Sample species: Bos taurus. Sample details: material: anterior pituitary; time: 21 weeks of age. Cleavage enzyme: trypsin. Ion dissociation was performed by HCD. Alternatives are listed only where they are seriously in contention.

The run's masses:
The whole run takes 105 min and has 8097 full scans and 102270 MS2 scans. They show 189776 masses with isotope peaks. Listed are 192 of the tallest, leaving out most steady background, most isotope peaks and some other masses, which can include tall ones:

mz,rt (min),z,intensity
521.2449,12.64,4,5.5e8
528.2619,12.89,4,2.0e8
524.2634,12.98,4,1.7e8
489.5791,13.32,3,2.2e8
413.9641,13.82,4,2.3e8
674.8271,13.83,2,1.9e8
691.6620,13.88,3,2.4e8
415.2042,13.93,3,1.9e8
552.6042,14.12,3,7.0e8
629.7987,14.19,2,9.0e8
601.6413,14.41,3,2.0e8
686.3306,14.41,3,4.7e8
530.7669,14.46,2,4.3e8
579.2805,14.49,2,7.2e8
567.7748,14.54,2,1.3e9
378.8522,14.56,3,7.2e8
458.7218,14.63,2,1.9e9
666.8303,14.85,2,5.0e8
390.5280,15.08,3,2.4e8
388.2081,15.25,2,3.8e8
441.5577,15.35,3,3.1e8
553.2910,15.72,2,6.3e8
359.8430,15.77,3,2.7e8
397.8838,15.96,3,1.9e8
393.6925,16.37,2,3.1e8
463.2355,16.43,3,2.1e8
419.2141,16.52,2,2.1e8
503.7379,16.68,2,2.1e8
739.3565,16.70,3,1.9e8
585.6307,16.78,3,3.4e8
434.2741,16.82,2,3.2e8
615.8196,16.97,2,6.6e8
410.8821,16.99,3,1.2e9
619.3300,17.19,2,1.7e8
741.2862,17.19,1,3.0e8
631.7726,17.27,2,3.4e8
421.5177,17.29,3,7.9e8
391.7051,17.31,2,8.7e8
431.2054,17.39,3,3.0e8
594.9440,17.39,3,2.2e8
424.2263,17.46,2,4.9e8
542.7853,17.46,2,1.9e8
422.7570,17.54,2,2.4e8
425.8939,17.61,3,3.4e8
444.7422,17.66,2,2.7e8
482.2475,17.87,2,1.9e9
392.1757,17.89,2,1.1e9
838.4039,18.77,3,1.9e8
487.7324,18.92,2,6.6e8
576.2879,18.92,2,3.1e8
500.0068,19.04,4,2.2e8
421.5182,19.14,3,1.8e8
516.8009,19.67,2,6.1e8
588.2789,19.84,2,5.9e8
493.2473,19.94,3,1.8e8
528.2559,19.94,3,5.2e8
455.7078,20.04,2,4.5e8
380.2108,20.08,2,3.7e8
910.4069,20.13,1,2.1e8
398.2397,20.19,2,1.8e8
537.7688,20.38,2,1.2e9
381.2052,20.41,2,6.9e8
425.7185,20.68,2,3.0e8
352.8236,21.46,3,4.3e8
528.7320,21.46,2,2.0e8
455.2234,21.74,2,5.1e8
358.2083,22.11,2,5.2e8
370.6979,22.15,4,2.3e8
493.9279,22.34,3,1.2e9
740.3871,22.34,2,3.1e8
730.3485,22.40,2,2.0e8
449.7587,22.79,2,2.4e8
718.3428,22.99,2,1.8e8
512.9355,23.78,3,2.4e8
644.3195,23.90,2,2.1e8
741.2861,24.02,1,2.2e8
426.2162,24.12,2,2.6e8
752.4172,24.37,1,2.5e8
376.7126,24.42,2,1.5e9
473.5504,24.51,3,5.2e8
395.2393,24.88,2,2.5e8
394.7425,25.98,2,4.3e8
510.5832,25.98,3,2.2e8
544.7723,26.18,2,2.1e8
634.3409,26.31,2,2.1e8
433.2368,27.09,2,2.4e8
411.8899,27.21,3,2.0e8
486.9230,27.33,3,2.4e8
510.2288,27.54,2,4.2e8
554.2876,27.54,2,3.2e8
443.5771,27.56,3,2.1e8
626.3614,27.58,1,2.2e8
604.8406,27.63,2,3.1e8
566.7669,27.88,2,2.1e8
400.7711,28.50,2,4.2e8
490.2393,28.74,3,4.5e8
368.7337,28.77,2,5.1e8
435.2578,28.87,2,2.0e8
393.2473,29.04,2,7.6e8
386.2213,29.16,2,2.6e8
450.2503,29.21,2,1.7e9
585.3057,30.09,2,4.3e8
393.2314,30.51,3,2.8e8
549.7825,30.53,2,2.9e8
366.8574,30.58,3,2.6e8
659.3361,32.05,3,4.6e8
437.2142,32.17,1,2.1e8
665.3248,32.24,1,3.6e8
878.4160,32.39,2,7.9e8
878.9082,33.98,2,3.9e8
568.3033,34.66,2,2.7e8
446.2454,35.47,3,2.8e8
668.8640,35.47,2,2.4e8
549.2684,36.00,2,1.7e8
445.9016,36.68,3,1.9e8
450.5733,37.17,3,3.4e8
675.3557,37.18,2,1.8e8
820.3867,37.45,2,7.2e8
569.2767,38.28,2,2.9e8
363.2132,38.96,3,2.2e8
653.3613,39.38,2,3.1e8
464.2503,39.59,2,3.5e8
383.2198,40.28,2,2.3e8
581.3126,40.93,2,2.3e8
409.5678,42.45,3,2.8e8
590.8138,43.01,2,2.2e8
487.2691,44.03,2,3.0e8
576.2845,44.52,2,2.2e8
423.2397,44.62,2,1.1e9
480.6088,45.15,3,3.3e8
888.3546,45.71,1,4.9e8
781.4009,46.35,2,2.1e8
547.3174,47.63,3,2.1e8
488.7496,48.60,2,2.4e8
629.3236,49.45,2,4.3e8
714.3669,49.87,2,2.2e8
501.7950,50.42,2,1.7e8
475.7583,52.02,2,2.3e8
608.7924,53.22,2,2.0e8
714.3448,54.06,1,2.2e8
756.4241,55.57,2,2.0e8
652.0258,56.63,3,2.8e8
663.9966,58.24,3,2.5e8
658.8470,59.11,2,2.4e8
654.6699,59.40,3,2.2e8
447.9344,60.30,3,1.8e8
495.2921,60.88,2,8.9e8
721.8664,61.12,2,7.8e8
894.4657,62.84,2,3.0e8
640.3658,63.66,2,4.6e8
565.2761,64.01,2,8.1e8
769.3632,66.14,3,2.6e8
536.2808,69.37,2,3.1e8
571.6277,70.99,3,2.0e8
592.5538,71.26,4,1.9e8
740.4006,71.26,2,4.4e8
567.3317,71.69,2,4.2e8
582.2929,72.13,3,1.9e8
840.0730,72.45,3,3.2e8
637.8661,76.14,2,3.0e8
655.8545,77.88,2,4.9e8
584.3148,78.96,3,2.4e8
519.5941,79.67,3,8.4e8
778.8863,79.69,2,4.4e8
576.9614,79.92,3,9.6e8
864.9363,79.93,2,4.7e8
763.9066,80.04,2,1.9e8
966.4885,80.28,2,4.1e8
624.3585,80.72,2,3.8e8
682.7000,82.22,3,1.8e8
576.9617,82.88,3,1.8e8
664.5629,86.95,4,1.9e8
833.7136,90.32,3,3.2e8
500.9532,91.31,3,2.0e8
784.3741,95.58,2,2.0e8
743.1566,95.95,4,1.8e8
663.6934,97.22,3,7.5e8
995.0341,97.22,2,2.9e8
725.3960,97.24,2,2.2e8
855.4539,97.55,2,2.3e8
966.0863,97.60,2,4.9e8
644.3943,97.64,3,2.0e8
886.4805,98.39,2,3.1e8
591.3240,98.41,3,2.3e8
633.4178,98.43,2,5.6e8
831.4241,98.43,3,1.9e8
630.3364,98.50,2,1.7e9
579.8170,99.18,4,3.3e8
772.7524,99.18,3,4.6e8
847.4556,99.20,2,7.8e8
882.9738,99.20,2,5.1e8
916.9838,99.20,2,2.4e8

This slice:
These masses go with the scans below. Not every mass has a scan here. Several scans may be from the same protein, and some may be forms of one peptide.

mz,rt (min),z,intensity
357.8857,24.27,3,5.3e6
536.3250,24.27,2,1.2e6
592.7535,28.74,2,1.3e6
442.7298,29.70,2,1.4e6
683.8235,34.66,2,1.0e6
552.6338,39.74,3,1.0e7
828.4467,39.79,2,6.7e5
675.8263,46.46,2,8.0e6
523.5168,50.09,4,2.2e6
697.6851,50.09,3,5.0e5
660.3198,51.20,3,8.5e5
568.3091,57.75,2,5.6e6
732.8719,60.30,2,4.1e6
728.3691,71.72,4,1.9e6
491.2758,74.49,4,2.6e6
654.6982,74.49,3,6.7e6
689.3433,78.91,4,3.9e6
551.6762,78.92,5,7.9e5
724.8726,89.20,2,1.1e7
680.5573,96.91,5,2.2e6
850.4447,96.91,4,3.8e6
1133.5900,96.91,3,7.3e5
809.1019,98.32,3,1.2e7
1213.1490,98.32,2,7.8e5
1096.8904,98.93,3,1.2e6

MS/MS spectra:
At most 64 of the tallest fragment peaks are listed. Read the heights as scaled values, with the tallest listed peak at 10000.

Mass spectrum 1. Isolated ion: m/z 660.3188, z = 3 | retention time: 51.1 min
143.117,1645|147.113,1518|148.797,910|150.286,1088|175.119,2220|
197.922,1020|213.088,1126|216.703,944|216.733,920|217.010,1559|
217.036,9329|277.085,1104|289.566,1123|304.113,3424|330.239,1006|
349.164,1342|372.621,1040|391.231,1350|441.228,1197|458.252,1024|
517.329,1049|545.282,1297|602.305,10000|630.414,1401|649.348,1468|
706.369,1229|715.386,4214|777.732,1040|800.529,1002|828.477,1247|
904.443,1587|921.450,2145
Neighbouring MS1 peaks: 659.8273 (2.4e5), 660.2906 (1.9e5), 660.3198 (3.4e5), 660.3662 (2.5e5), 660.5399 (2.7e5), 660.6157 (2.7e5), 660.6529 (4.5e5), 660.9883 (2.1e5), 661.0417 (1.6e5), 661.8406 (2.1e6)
Peak assignments: 602.305 y5 | 715.386 y6 | 175.119 y1 | 349.164 b3-H2O | 545.282 y4 | 828.477 y7 | 441.228 y3-NH3 | 213.088 b2-NH3 | 458.252 y3
Potential peptides:
* QTHPPQGEEM[+15.9949]LLGSPWR	fairly high
Protein: FRAS1-related extracellular matrix protein 2 (FREM2, F1MFH3)

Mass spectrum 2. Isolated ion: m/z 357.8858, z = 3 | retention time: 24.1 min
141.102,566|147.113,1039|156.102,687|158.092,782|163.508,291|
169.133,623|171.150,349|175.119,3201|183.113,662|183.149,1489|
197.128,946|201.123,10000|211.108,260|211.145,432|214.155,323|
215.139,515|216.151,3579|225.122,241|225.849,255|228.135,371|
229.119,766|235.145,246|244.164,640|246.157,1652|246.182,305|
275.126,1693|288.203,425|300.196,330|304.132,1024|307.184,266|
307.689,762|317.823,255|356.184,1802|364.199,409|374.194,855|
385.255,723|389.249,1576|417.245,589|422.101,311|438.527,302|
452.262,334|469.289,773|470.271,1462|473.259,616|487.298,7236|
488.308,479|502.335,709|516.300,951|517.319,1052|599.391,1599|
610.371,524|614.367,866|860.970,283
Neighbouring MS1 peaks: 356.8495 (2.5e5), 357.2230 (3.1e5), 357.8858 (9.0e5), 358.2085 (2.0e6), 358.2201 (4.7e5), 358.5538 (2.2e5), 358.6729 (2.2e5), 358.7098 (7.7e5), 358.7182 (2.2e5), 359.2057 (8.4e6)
Peak assignments: 175.119 y1 | 356.184 b3-H2O | 275.126 b2 | 599.391 y5 | 389.249 y3 | 374.194 b3 | 158.092 y1-NH3 | 502.335 y4 | 473.259 b4 | 288.203 y2 | 300.196 y5++
Potential peptides:
* HHVVPITLR	high
Protein: FRAS1-related extracellular matrix protein 2 (FREM2, F1MFH3)

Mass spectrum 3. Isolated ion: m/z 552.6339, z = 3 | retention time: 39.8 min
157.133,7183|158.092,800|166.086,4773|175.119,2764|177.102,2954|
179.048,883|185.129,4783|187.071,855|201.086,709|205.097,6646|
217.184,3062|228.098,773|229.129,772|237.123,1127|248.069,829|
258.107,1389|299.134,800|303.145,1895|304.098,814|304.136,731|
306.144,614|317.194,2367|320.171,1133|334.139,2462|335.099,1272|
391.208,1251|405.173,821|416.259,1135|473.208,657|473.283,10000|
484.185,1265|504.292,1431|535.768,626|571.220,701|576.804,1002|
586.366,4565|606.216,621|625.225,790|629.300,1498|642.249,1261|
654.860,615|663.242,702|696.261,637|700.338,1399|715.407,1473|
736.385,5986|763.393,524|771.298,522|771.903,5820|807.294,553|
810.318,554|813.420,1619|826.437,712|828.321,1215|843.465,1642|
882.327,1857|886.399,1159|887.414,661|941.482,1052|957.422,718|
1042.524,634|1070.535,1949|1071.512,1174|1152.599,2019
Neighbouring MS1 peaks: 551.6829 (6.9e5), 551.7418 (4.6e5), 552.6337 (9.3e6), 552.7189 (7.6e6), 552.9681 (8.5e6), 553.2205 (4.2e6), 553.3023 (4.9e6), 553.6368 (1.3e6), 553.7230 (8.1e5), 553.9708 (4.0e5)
Peak assignments: 473.283 y5 | 157.133 a2 | 736.385 y13++ | 771.903 y14++ | 185.129 b2 | 586.366 y6 | 175.119 y1 | 317.194 y3 | 1152.599 y11 | 1070.535 b9 | 843.465 y8 | 813.420 b7 | 715.407 y7 | 504.292 b4 | 258.107 QE internal | 391.208 AYR internal | 416.259 y4 | 320.171 YR internal | 941.482 b8 | 576.804 y11++ | 158.092 y1-NH3 | 229.129 y2-NH3 | 826.437 y8-NH3 | 1042.524 a9 | 535.768 b9++ | 654.860 y12++ | 763.393 y14-NH3++
Potential peptides:
* IAYRPPDQELGVAAR	high
Protein: FRAS1-related extracellular matrix protein 2 (FREM2, F1MFH3)

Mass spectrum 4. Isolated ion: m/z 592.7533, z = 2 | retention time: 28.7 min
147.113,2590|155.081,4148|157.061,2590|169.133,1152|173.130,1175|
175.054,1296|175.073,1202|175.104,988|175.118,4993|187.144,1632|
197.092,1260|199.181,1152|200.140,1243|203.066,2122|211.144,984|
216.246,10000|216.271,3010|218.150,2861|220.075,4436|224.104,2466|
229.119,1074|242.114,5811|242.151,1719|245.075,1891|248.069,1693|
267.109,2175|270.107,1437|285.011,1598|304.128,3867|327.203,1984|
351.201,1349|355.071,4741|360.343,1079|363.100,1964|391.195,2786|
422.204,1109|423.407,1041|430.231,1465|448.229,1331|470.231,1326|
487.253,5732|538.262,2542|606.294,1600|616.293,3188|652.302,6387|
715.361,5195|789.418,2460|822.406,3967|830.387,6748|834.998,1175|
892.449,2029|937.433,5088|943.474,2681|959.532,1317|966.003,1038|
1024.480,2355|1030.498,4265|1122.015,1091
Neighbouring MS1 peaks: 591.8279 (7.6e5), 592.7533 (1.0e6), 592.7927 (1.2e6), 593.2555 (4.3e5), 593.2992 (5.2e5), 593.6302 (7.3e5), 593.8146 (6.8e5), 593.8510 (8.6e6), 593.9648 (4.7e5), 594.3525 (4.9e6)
Peak assignments: 652.302 y5 | 937.433 y8 | 175.118 y1 | 220.075 a2 | 822.406 y7 | 391.195 y3 | 538.262 y4 | 1024.480 y9 | 363.100 b3 | 248.069 b2
Potential peptides:
* C[+57.0215]SDGINFSER	high
Protein: FRAS1-related extracellular matrix protein 2 (FREM2, F1MFH3)

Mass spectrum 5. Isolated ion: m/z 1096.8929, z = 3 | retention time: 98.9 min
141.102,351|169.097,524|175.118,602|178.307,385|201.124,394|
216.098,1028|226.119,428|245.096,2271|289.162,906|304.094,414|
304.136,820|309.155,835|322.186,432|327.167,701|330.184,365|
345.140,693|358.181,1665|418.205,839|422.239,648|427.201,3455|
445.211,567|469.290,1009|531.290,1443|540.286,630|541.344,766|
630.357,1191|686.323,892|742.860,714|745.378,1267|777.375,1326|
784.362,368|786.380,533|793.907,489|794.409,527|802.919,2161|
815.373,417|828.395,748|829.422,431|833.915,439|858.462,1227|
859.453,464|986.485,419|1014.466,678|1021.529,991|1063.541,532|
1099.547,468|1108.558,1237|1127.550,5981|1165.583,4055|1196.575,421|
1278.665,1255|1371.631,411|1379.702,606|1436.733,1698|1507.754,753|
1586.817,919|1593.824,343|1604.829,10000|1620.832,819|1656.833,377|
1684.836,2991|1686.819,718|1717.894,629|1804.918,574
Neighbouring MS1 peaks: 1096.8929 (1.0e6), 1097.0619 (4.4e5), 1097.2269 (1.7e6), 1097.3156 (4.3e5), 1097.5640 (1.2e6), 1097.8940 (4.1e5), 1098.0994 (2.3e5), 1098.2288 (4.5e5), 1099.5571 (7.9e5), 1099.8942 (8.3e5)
Peak assignments: 1604.829 y15 | 1127.550 b10 | 1165.583 y10 | 1684.836 b15 | 245.096 PM[+15.9949] internal | 802.919 y15++ | 1436.733 y13 | 358.181 LPM[+15.9949] internal | 531.290 y4 | 777.375 b14-H2O++ | 745.378 y6 | 1278.665 y11 | 1108.558 y9 | 858.462 y7 | 630.357 y5 | 469.290 b4 | 1021.529 y8 | 1586.817 y15-H2O | 289.162 y2 | 686.323 b12++ | 418.205 y3 | 1620.832 b15-CH4SO | 1507.754 y14 | 828.395 b7 | 742.860 b13++ | 327.167 PAGT internal | 1014.466 b9 | 1717.894 y16 | 1379.702 y12 | 175.118 y1 | 1804.918 y17 | 445.211 PM[+15.9949]LS internal | 786.380 b14++ | 794.409 y15-NH3++ | 169.097 PA internal | 793.907 y15-H2O++ | 1099.547 a10 | 859.453 y16++ | 833.915 b15-H2O++ | 226.119 PAG internal | 1371.631 b12 | 201.124 LS internal | 1656.833 a15 | 141.102 PA-CO internal
Potential peptides:
* VNVRPM[+15.9949]DGELPM[+15.9949]LSLPAGTLGSYLDVLENR	high
Protein: FRAS1-related extracellular matrix protein 2 (FREM2, F1MFH3)

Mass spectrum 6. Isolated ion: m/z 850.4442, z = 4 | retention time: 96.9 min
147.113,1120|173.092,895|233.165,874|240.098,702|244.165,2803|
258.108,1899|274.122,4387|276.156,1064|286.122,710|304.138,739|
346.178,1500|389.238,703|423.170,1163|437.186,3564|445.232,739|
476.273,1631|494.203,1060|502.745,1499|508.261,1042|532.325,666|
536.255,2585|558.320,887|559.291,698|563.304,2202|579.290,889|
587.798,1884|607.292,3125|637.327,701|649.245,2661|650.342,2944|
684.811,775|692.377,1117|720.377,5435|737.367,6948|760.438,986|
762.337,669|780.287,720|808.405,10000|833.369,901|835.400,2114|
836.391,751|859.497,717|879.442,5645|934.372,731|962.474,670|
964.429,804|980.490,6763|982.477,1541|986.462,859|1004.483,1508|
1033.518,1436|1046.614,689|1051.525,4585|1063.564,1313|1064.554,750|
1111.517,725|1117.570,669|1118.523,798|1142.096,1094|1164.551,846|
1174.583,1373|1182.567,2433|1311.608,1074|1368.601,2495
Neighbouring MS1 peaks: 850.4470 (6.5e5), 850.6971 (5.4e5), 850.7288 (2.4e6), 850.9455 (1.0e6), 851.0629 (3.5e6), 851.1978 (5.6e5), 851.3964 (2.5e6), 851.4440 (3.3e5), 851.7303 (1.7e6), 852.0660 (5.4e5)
Peak assignments: 244.165 y2 | 587.798 b11++ | 1004.483 b9 | 502.745 b9++ | 1174.583 b11 | 1063.564 y19++ | 147.113 y1 | 558.320 b5 | 986.462 b9-H2O | 445.232 b4 | 1111.517 b21-H2O++ | 637.327 b12++ | 559.291 b10++ | 1046.614 y9 | 1117.570 b10
Potential peptides:
* GHHILSETELGVNDVDTDVAHITFTLIQVPK	fairly high
Protein: FRAS1-related extracellular matrix protein 2 (FREM2, F1MFH3)
Likely also present: LC[+57.0215]YVALDFEQEMATAASSSSLEK (3+, m/z 850.73): 274.122 b2 | 276.156 y2 | 389.238 y3 | 437.186 b3 | 476.273 y4 | 536.255 b4 | 563.304 y5 | 607.292 b5 | 650.342 y6 | 720.377 b6 | 737.367 y7 | 808.405 y8 | 835.400 b7 | 879.442 y9 | 980.490 y10 | 982.477 b8 | 1051.525 y11 | 1182.567 y12 | 1311.608 y13

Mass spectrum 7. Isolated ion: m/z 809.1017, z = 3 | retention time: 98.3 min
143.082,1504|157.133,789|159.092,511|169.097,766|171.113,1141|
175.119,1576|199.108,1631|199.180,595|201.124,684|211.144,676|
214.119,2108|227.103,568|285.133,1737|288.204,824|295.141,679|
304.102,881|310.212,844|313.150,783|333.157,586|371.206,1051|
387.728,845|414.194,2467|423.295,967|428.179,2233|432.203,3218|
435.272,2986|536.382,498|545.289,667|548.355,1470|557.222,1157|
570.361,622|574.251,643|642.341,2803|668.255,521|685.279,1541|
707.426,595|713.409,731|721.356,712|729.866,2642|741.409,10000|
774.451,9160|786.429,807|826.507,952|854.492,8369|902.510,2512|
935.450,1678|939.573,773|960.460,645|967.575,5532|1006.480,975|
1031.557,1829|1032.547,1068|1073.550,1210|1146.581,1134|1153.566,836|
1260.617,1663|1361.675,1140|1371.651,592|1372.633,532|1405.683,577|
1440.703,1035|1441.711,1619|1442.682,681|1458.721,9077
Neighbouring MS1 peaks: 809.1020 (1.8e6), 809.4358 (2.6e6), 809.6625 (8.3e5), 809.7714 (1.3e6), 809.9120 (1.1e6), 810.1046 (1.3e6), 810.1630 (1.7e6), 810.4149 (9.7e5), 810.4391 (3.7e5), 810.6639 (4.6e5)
Peak assignments: 741.409 b6 | 774.451 y6 | 1458.721 y12 | 854.492 b7 | 967.575 b8 | 432.203 b3 | 435.272 y3 | 642.341 b5 | 729.866 y12++ | 902.510 y7 | 414.194 b3-H2O | 428.179 PTND internal | 1031.557 y8 | 285.133 b2 | 1260.617 y10 | 199.108 PT internal | 1441.711 y12-H2O iso1 | 175.119 y1 | 685.279 PTNDEQ internal | 548.355 y4 | 557.222 PTNDE internal | 171.113 PT-CO internal | 1361.675 y11 | 1146.581 y9 | 371.206 b6++ | 1440.703 y12-H2O | 423.295 PIVI internal | 387.728 y6++ | 310.212 PIV internal | 288.204 y2 | 313.150 PTN internal | 713.409 a6 | 721.356 y12-NH3++ | 295.141 PTN-H2O internal | 211.144 PI internal | 227.103 PE internal | 536.382 PIVII internal
Potential peptides:
* HFFPIVIIPTNDEQPEIFIR	high
Protein: FRAS1-related extracellular matrix protein 2 (FREM2, F1MFH3)

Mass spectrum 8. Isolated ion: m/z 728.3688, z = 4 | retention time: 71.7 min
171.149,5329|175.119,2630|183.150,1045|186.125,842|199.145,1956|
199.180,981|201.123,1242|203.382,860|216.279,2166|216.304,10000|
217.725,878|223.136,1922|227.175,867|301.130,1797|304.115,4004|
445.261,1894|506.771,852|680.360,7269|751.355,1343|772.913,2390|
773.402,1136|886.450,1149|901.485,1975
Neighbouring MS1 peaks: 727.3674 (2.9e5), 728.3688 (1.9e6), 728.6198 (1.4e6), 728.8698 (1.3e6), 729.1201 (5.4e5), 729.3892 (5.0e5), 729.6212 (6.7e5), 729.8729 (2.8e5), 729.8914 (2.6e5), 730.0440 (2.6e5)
Peak assignments: 171.149 a2 | 175.119 y1 | 772.913 y14++ | 901.485 y17++ | 199.145 b2 | 223.136 y4++ | 445.261 y4 | 751.355 b6 | 886.450 y8-NH3
Potential peptides:
* VVYHHDDKDGSLSDNLVLLMVDGGRR	low
Protein: FRAS1-related extracellular matrix protein 2 (FREM2, F1MFH3), if the peptide is right

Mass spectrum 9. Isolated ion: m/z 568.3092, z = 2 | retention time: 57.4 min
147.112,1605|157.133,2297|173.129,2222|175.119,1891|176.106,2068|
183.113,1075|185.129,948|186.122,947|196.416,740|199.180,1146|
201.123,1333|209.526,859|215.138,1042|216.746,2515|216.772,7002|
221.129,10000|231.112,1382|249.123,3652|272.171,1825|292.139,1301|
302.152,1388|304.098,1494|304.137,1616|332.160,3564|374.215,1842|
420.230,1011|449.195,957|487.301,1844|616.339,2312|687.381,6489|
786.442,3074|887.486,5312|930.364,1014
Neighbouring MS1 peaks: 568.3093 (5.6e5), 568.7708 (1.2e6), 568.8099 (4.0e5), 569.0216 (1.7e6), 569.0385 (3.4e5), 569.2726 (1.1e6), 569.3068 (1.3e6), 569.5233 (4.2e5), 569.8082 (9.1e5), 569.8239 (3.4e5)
Peak assignments: 221.129 a2 | 687.381 y7 | 887.486 y9 | 249.123 b2 | 332.160 b3-H2O | 786.442 y8 | 616.339 y6 | 157.133 LA-CO internal | 173.129 TV-CO internal | 175.119 y1 | 487.301 y5 | 374.215 y4 | 231.112 b2-H2O | 201.123 TV internal | 183.113 TV-H2O internal | 185.129 LA internal
Potential peptides:
* TFTVAELAAGR	high
Protein: FRAS1-related extracellular matrix protein 2 (FREM2, F1MFH3)

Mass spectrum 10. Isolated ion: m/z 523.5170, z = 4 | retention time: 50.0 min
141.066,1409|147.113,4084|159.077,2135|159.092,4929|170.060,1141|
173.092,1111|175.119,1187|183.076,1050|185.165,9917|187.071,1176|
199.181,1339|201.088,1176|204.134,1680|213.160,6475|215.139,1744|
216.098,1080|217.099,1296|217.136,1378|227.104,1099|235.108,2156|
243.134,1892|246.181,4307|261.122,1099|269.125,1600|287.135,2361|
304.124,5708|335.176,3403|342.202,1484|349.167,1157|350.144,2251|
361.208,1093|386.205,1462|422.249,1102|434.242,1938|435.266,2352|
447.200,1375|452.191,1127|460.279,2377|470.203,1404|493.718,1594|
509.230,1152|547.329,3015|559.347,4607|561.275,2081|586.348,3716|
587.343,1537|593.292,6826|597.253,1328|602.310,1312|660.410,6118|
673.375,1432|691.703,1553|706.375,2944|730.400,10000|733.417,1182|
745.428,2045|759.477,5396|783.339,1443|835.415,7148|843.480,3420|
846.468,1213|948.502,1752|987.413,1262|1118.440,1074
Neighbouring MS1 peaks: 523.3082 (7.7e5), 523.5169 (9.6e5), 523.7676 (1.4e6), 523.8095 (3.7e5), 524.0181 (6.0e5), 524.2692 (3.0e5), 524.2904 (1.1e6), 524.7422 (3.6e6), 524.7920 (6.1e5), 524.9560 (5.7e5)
Peak assignments: 730.400 y6 | 159.092 immonium W | 147.113 y1 | 586.348 y4 | 843.480 y7 | 350.144 b3-NH3 | 561.275 b5 | 493.718 b9-H2O++ | 673.375 y5 | 447.200 b4-NH3 | 987.413 b9-NH3 | 349.167 b3-H2O | 422.249 y7++ | 1118.440 b10-NH3
Potential peptides:
* QTHPPQGEEMLLGSPWRK	fairly high
Protein: FRAS1-related extracellular matrix protein 2 (FREM2, F1MFH3)
Likely also present: EATWVVDVK (2+, m/z 523.78): 201.088 b2 | 246.181 y2 | 361.208 y3 | 460.279 y4 | 559.347 y5 | 745.428 y6 | 846.468 y7

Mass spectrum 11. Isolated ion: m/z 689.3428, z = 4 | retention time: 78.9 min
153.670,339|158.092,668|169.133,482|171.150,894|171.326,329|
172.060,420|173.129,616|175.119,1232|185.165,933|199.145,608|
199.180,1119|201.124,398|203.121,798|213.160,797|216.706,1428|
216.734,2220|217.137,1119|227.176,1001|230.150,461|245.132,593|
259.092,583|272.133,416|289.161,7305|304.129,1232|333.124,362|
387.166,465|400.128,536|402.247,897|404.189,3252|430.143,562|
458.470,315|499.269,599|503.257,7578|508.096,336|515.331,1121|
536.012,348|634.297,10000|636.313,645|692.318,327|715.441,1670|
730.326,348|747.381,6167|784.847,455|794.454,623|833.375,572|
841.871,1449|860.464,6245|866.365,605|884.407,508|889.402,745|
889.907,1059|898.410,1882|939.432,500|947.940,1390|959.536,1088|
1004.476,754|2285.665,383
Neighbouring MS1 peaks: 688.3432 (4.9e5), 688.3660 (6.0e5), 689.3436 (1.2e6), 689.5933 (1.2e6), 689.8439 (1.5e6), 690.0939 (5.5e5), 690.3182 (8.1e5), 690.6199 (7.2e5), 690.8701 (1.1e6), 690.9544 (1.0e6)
Peak assignments: 634.297 y6 | 503.257 y5 | 289.161 y3 | 860.464 y8 | 747.381 y7 | 404.189 y4 | 898.410 b16++ | 841.871 b15++ | 947.940 b17++ | 175.119 y1 | 199.180 LL-CO internal | 217.137 LM-CO internal | 959.536 y9 | 889.907 b16-NH3++ | 227.176 LL internal | 185.165 LV-CO internal | 171.150 a2 | 213.160 LV internal | 1004.476 b18++ | 889.402 b16-H2O++ | 158.092 y1-NH3 | 636.313 b5 | 173.129 SL-CO internal | 199.145 b2 | 866.365 b7 | 499.269 b4 | 245.132 LM internal | 833.375 b15-NH3++ | 939.432 b17-NH3++ | 387.166 y4-NH3 | 784.847 b14++ | 272.133 y3-NH3 | 201.124 SL internal
Potential peptides:
* VVYHHDDKDGSLSDNLVLLMVDGGR	high
Protein: FRAS1-related extracellular matrix protein 2 (FREM2, F1MFH3)

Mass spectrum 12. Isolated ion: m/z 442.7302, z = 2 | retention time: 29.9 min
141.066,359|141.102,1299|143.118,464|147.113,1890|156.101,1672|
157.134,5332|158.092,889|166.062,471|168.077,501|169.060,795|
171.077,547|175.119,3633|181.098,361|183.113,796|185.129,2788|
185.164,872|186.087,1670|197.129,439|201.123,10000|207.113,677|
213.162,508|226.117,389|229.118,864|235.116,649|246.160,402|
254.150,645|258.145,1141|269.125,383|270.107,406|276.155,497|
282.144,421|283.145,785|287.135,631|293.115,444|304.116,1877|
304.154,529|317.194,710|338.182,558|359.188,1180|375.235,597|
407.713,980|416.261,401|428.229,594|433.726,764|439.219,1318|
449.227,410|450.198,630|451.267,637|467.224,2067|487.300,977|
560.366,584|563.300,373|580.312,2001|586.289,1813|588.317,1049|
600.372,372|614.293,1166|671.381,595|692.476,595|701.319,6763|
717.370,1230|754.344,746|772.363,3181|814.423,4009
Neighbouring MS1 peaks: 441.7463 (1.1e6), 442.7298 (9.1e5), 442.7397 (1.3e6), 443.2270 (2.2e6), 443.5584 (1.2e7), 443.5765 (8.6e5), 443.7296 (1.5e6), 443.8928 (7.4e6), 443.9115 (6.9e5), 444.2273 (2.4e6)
Peak assignments: 147.113 y1 | 586.289 y4 | 186.087 b2 | 439.219 y3 | 258.145 y2-H2O | 158.092 a2 | 169.060 b2-NH3 | 433.726 prec-H2O++ | 428.229 b4-H2O | 168.077 b2-H2O | 276.155 y2 | 282.144 b3-NH3
Potential peptides:
* QGIFYEK	fairly high
Protein: FRAS1-related extracellular matrix protein 2 (FREM2, F1MFH3)

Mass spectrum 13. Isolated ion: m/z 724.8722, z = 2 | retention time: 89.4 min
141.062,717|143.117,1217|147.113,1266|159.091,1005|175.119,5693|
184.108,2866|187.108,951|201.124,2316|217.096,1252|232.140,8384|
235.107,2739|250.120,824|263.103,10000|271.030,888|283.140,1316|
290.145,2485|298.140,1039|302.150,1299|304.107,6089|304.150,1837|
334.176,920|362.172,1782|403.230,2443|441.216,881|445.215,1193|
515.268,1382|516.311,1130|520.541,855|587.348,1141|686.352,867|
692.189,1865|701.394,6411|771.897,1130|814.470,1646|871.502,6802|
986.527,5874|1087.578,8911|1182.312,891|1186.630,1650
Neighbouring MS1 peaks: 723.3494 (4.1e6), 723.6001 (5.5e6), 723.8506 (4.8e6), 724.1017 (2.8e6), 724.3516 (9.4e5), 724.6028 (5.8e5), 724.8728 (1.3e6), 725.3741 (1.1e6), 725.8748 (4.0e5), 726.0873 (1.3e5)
Peak assignments: 263.103 b2 | 1087.578 y10 | 871.502 y8 | 701.394 y6 | 986.527 y9 | 175.119 y1 | 235.107 a2 | 290.145 y2 | 403.230 y3 | 201.124 VT internal | 362.172 b3 | 1186.630 y11 | 814.470 y7 | 445.215 b4-H2O | 587.348 y5 | 516.311 y4 | 334.176 a3
Potential peptides:
* FDVTDGINALIDR	high
Protein: FRAS1-related extracellular matrix protein 2 (FREM2, F1MFH3)

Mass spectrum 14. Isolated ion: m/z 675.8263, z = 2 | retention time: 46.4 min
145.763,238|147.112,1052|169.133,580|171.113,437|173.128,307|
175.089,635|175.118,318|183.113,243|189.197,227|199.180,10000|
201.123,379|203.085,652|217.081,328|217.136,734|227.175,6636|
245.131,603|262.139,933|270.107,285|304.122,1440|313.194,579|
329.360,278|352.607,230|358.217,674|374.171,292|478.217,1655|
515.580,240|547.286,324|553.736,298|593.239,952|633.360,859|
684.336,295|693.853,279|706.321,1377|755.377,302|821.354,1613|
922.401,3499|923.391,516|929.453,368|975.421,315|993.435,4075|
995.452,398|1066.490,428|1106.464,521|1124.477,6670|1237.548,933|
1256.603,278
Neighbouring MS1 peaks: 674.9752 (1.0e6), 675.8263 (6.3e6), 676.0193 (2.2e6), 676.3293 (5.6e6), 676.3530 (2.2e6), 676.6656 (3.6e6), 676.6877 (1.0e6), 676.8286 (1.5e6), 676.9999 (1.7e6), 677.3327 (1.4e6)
Peak assignments: 199.180 a2 | 1124.477 y10 | 227.175 b2 | 993.435 y9 | 922.401 y8 | 478.217 y4 | 821.354 y7 | 706.321 y6 | 147.112 y1 | 593.239 y5 | 262.139 y2 | 1237.548 y11 | 217.136 LM-CO internal | 358.217 b3 | 203.085 MA internal | 175.089 MA-CO internal | 245.131 LM internal | 1106.464 y10-H2O | 217.081 TD internal | 975.421 y9-H2O | 553.736 y10-H2O++
Potential peptides:
* ILMATDLDSEDK	high
Protein: FRAS1-related extracellular matrix protein 2 (FREM2, F1MFH3)

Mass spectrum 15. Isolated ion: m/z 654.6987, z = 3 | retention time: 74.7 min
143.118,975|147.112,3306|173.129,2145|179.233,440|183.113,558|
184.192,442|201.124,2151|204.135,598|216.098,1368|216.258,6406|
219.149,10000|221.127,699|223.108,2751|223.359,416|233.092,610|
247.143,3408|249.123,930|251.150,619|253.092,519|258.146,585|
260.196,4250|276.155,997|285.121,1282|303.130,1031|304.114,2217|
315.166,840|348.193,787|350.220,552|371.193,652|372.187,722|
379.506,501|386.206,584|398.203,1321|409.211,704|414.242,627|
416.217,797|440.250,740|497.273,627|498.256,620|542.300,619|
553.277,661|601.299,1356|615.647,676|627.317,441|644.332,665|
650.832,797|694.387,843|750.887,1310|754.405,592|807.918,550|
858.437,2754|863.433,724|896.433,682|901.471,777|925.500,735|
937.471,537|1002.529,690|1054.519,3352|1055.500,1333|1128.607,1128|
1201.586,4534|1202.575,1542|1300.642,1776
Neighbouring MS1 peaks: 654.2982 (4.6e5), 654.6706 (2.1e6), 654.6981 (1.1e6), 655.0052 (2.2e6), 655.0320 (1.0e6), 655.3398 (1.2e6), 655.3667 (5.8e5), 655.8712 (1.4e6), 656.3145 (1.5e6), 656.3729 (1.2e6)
Peak assignments: 260.196 y2 | 147.112 y1 | 201.124 b2 | 173.129 a2 | 1128.607 y10 | 901.471 y7 | 754.405 y6 | 258.146 b3 | 386.206 b4 | 183.113 b2-H2O
Potential peptides:
* LSGQVLHVGGIFHLEDIK	fairly high
Protein: FRAS1-related extracellular matrix protein 2 (FREM2, F1MFH3)
Likely also present: VFTNSLVFGTSDRVYEK (3+, m/z 654.67): 247.143 b2 | 276.155 y2 | 348.193 b3 | 694.387 y5 | 1054.519 y9 | 1201.586 y10

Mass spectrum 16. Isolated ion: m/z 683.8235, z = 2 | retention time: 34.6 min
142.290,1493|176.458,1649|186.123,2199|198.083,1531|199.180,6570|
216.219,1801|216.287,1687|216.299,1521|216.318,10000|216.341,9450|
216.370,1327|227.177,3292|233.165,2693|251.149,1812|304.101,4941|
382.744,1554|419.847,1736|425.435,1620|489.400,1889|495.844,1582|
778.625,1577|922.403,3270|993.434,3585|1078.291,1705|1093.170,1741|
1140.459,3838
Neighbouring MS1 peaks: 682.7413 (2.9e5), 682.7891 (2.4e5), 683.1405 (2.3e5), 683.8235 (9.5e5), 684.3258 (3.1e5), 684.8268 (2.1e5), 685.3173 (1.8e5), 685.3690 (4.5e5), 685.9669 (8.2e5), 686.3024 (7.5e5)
Relative to scan 14, the neutral mass is about 15.99 Da heavier. Recurring here: scan 14's b2, y8 and y9. Shifted by that mass: that scan's y10 to 1140.459.
Peak assignments: 199.180 a2 | 1140.459 y10 | 993.434 y9 | 227.177 b2 | 922.403 y8
Potential peptides:
* ILM[+15.9949]ATDLDSEDK	fairly high
Protein: FRAS1-related extracellular matrix protein 2 (FREM2, F1MFH3)

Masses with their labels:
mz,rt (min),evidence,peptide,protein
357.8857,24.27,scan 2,HHVVPITLR,FREM2
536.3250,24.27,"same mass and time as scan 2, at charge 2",HHVVPITLR,FREM2
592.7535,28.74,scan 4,C[+57.0215]SDGINFSER,FREM2
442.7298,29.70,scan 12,QGIFYEK,FREM2
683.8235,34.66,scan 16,ILM[+15.9949]ATDLDSEDK,FREM2
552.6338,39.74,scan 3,IAYRPPDQELGVAAR,FREM2
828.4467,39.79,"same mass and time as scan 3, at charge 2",IAYRPPDQELGVAAR,FREM2
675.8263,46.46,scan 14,ILMATDLDSEDK,FREM2
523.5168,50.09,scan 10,QTHPPQGEEMLLGSPWRK,FREM2
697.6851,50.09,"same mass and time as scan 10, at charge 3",QTHPPQGEEMLLGSPWRK,FREM2
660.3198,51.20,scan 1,QTHPPQGEEM[+15.9949]LLGSPWR,FREM2
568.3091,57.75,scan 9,TFTVAELAAGR,FREM2
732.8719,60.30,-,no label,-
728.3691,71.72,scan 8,VVYHHDDKDGSLSDNLVLLMVDGGRR (uncertain),"FREM2, if the peptide is right"
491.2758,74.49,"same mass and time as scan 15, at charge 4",LSGQVLHVGGIFHLEDIK,FREM2
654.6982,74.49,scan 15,LSGQVLHVGGIFHLEDIK,FREM2
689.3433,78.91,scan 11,VVYHHDDKDGSLSDNLVLLMVDGGR,FREM2
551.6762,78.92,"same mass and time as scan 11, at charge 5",VVYHHDDKDGSLSDNLVLLMVDGGR,FREM2
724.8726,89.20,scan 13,FDVTDGINALIDR,FREM2
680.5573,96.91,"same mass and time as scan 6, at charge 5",GHHILSETELGVNDVDTDVAHITFTLIQVPK,FREM2
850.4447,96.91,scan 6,GHHILSETELGVNDVDTDVAHITFTLIQVPK,FREM2
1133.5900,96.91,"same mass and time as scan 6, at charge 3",GHHILSETELGVNDVDTDVAHITFTLIQVPK,FREM2
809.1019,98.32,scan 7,HFFPIVIIPTNDEQPEIFIR,FREM2
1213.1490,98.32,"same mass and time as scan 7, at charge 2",HFFPIVIIPTNDEQPEIFIR,FREM2
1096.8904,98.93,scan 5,VNVRPM[+15.9949]DGELPM[+15.9949]LSLPAGTLGSYLDVLENR,FREM2

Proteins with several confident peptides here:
- Scans 1, 2, 3, 4, 5, 6, 7, 9, 10, 11, 12, 13, 14, 15 and 16: 14 peptides of FRAS1-related extracellular matrix protein 2 (FREM2, F1MFH3). These scans cover residues 506-541, 614-638, 784-798, 843-873, 879-896, 922-960, 1167-1196, 1326-1337 and 1396-1408 of its 3172 residues. Scan 8 may belong here too.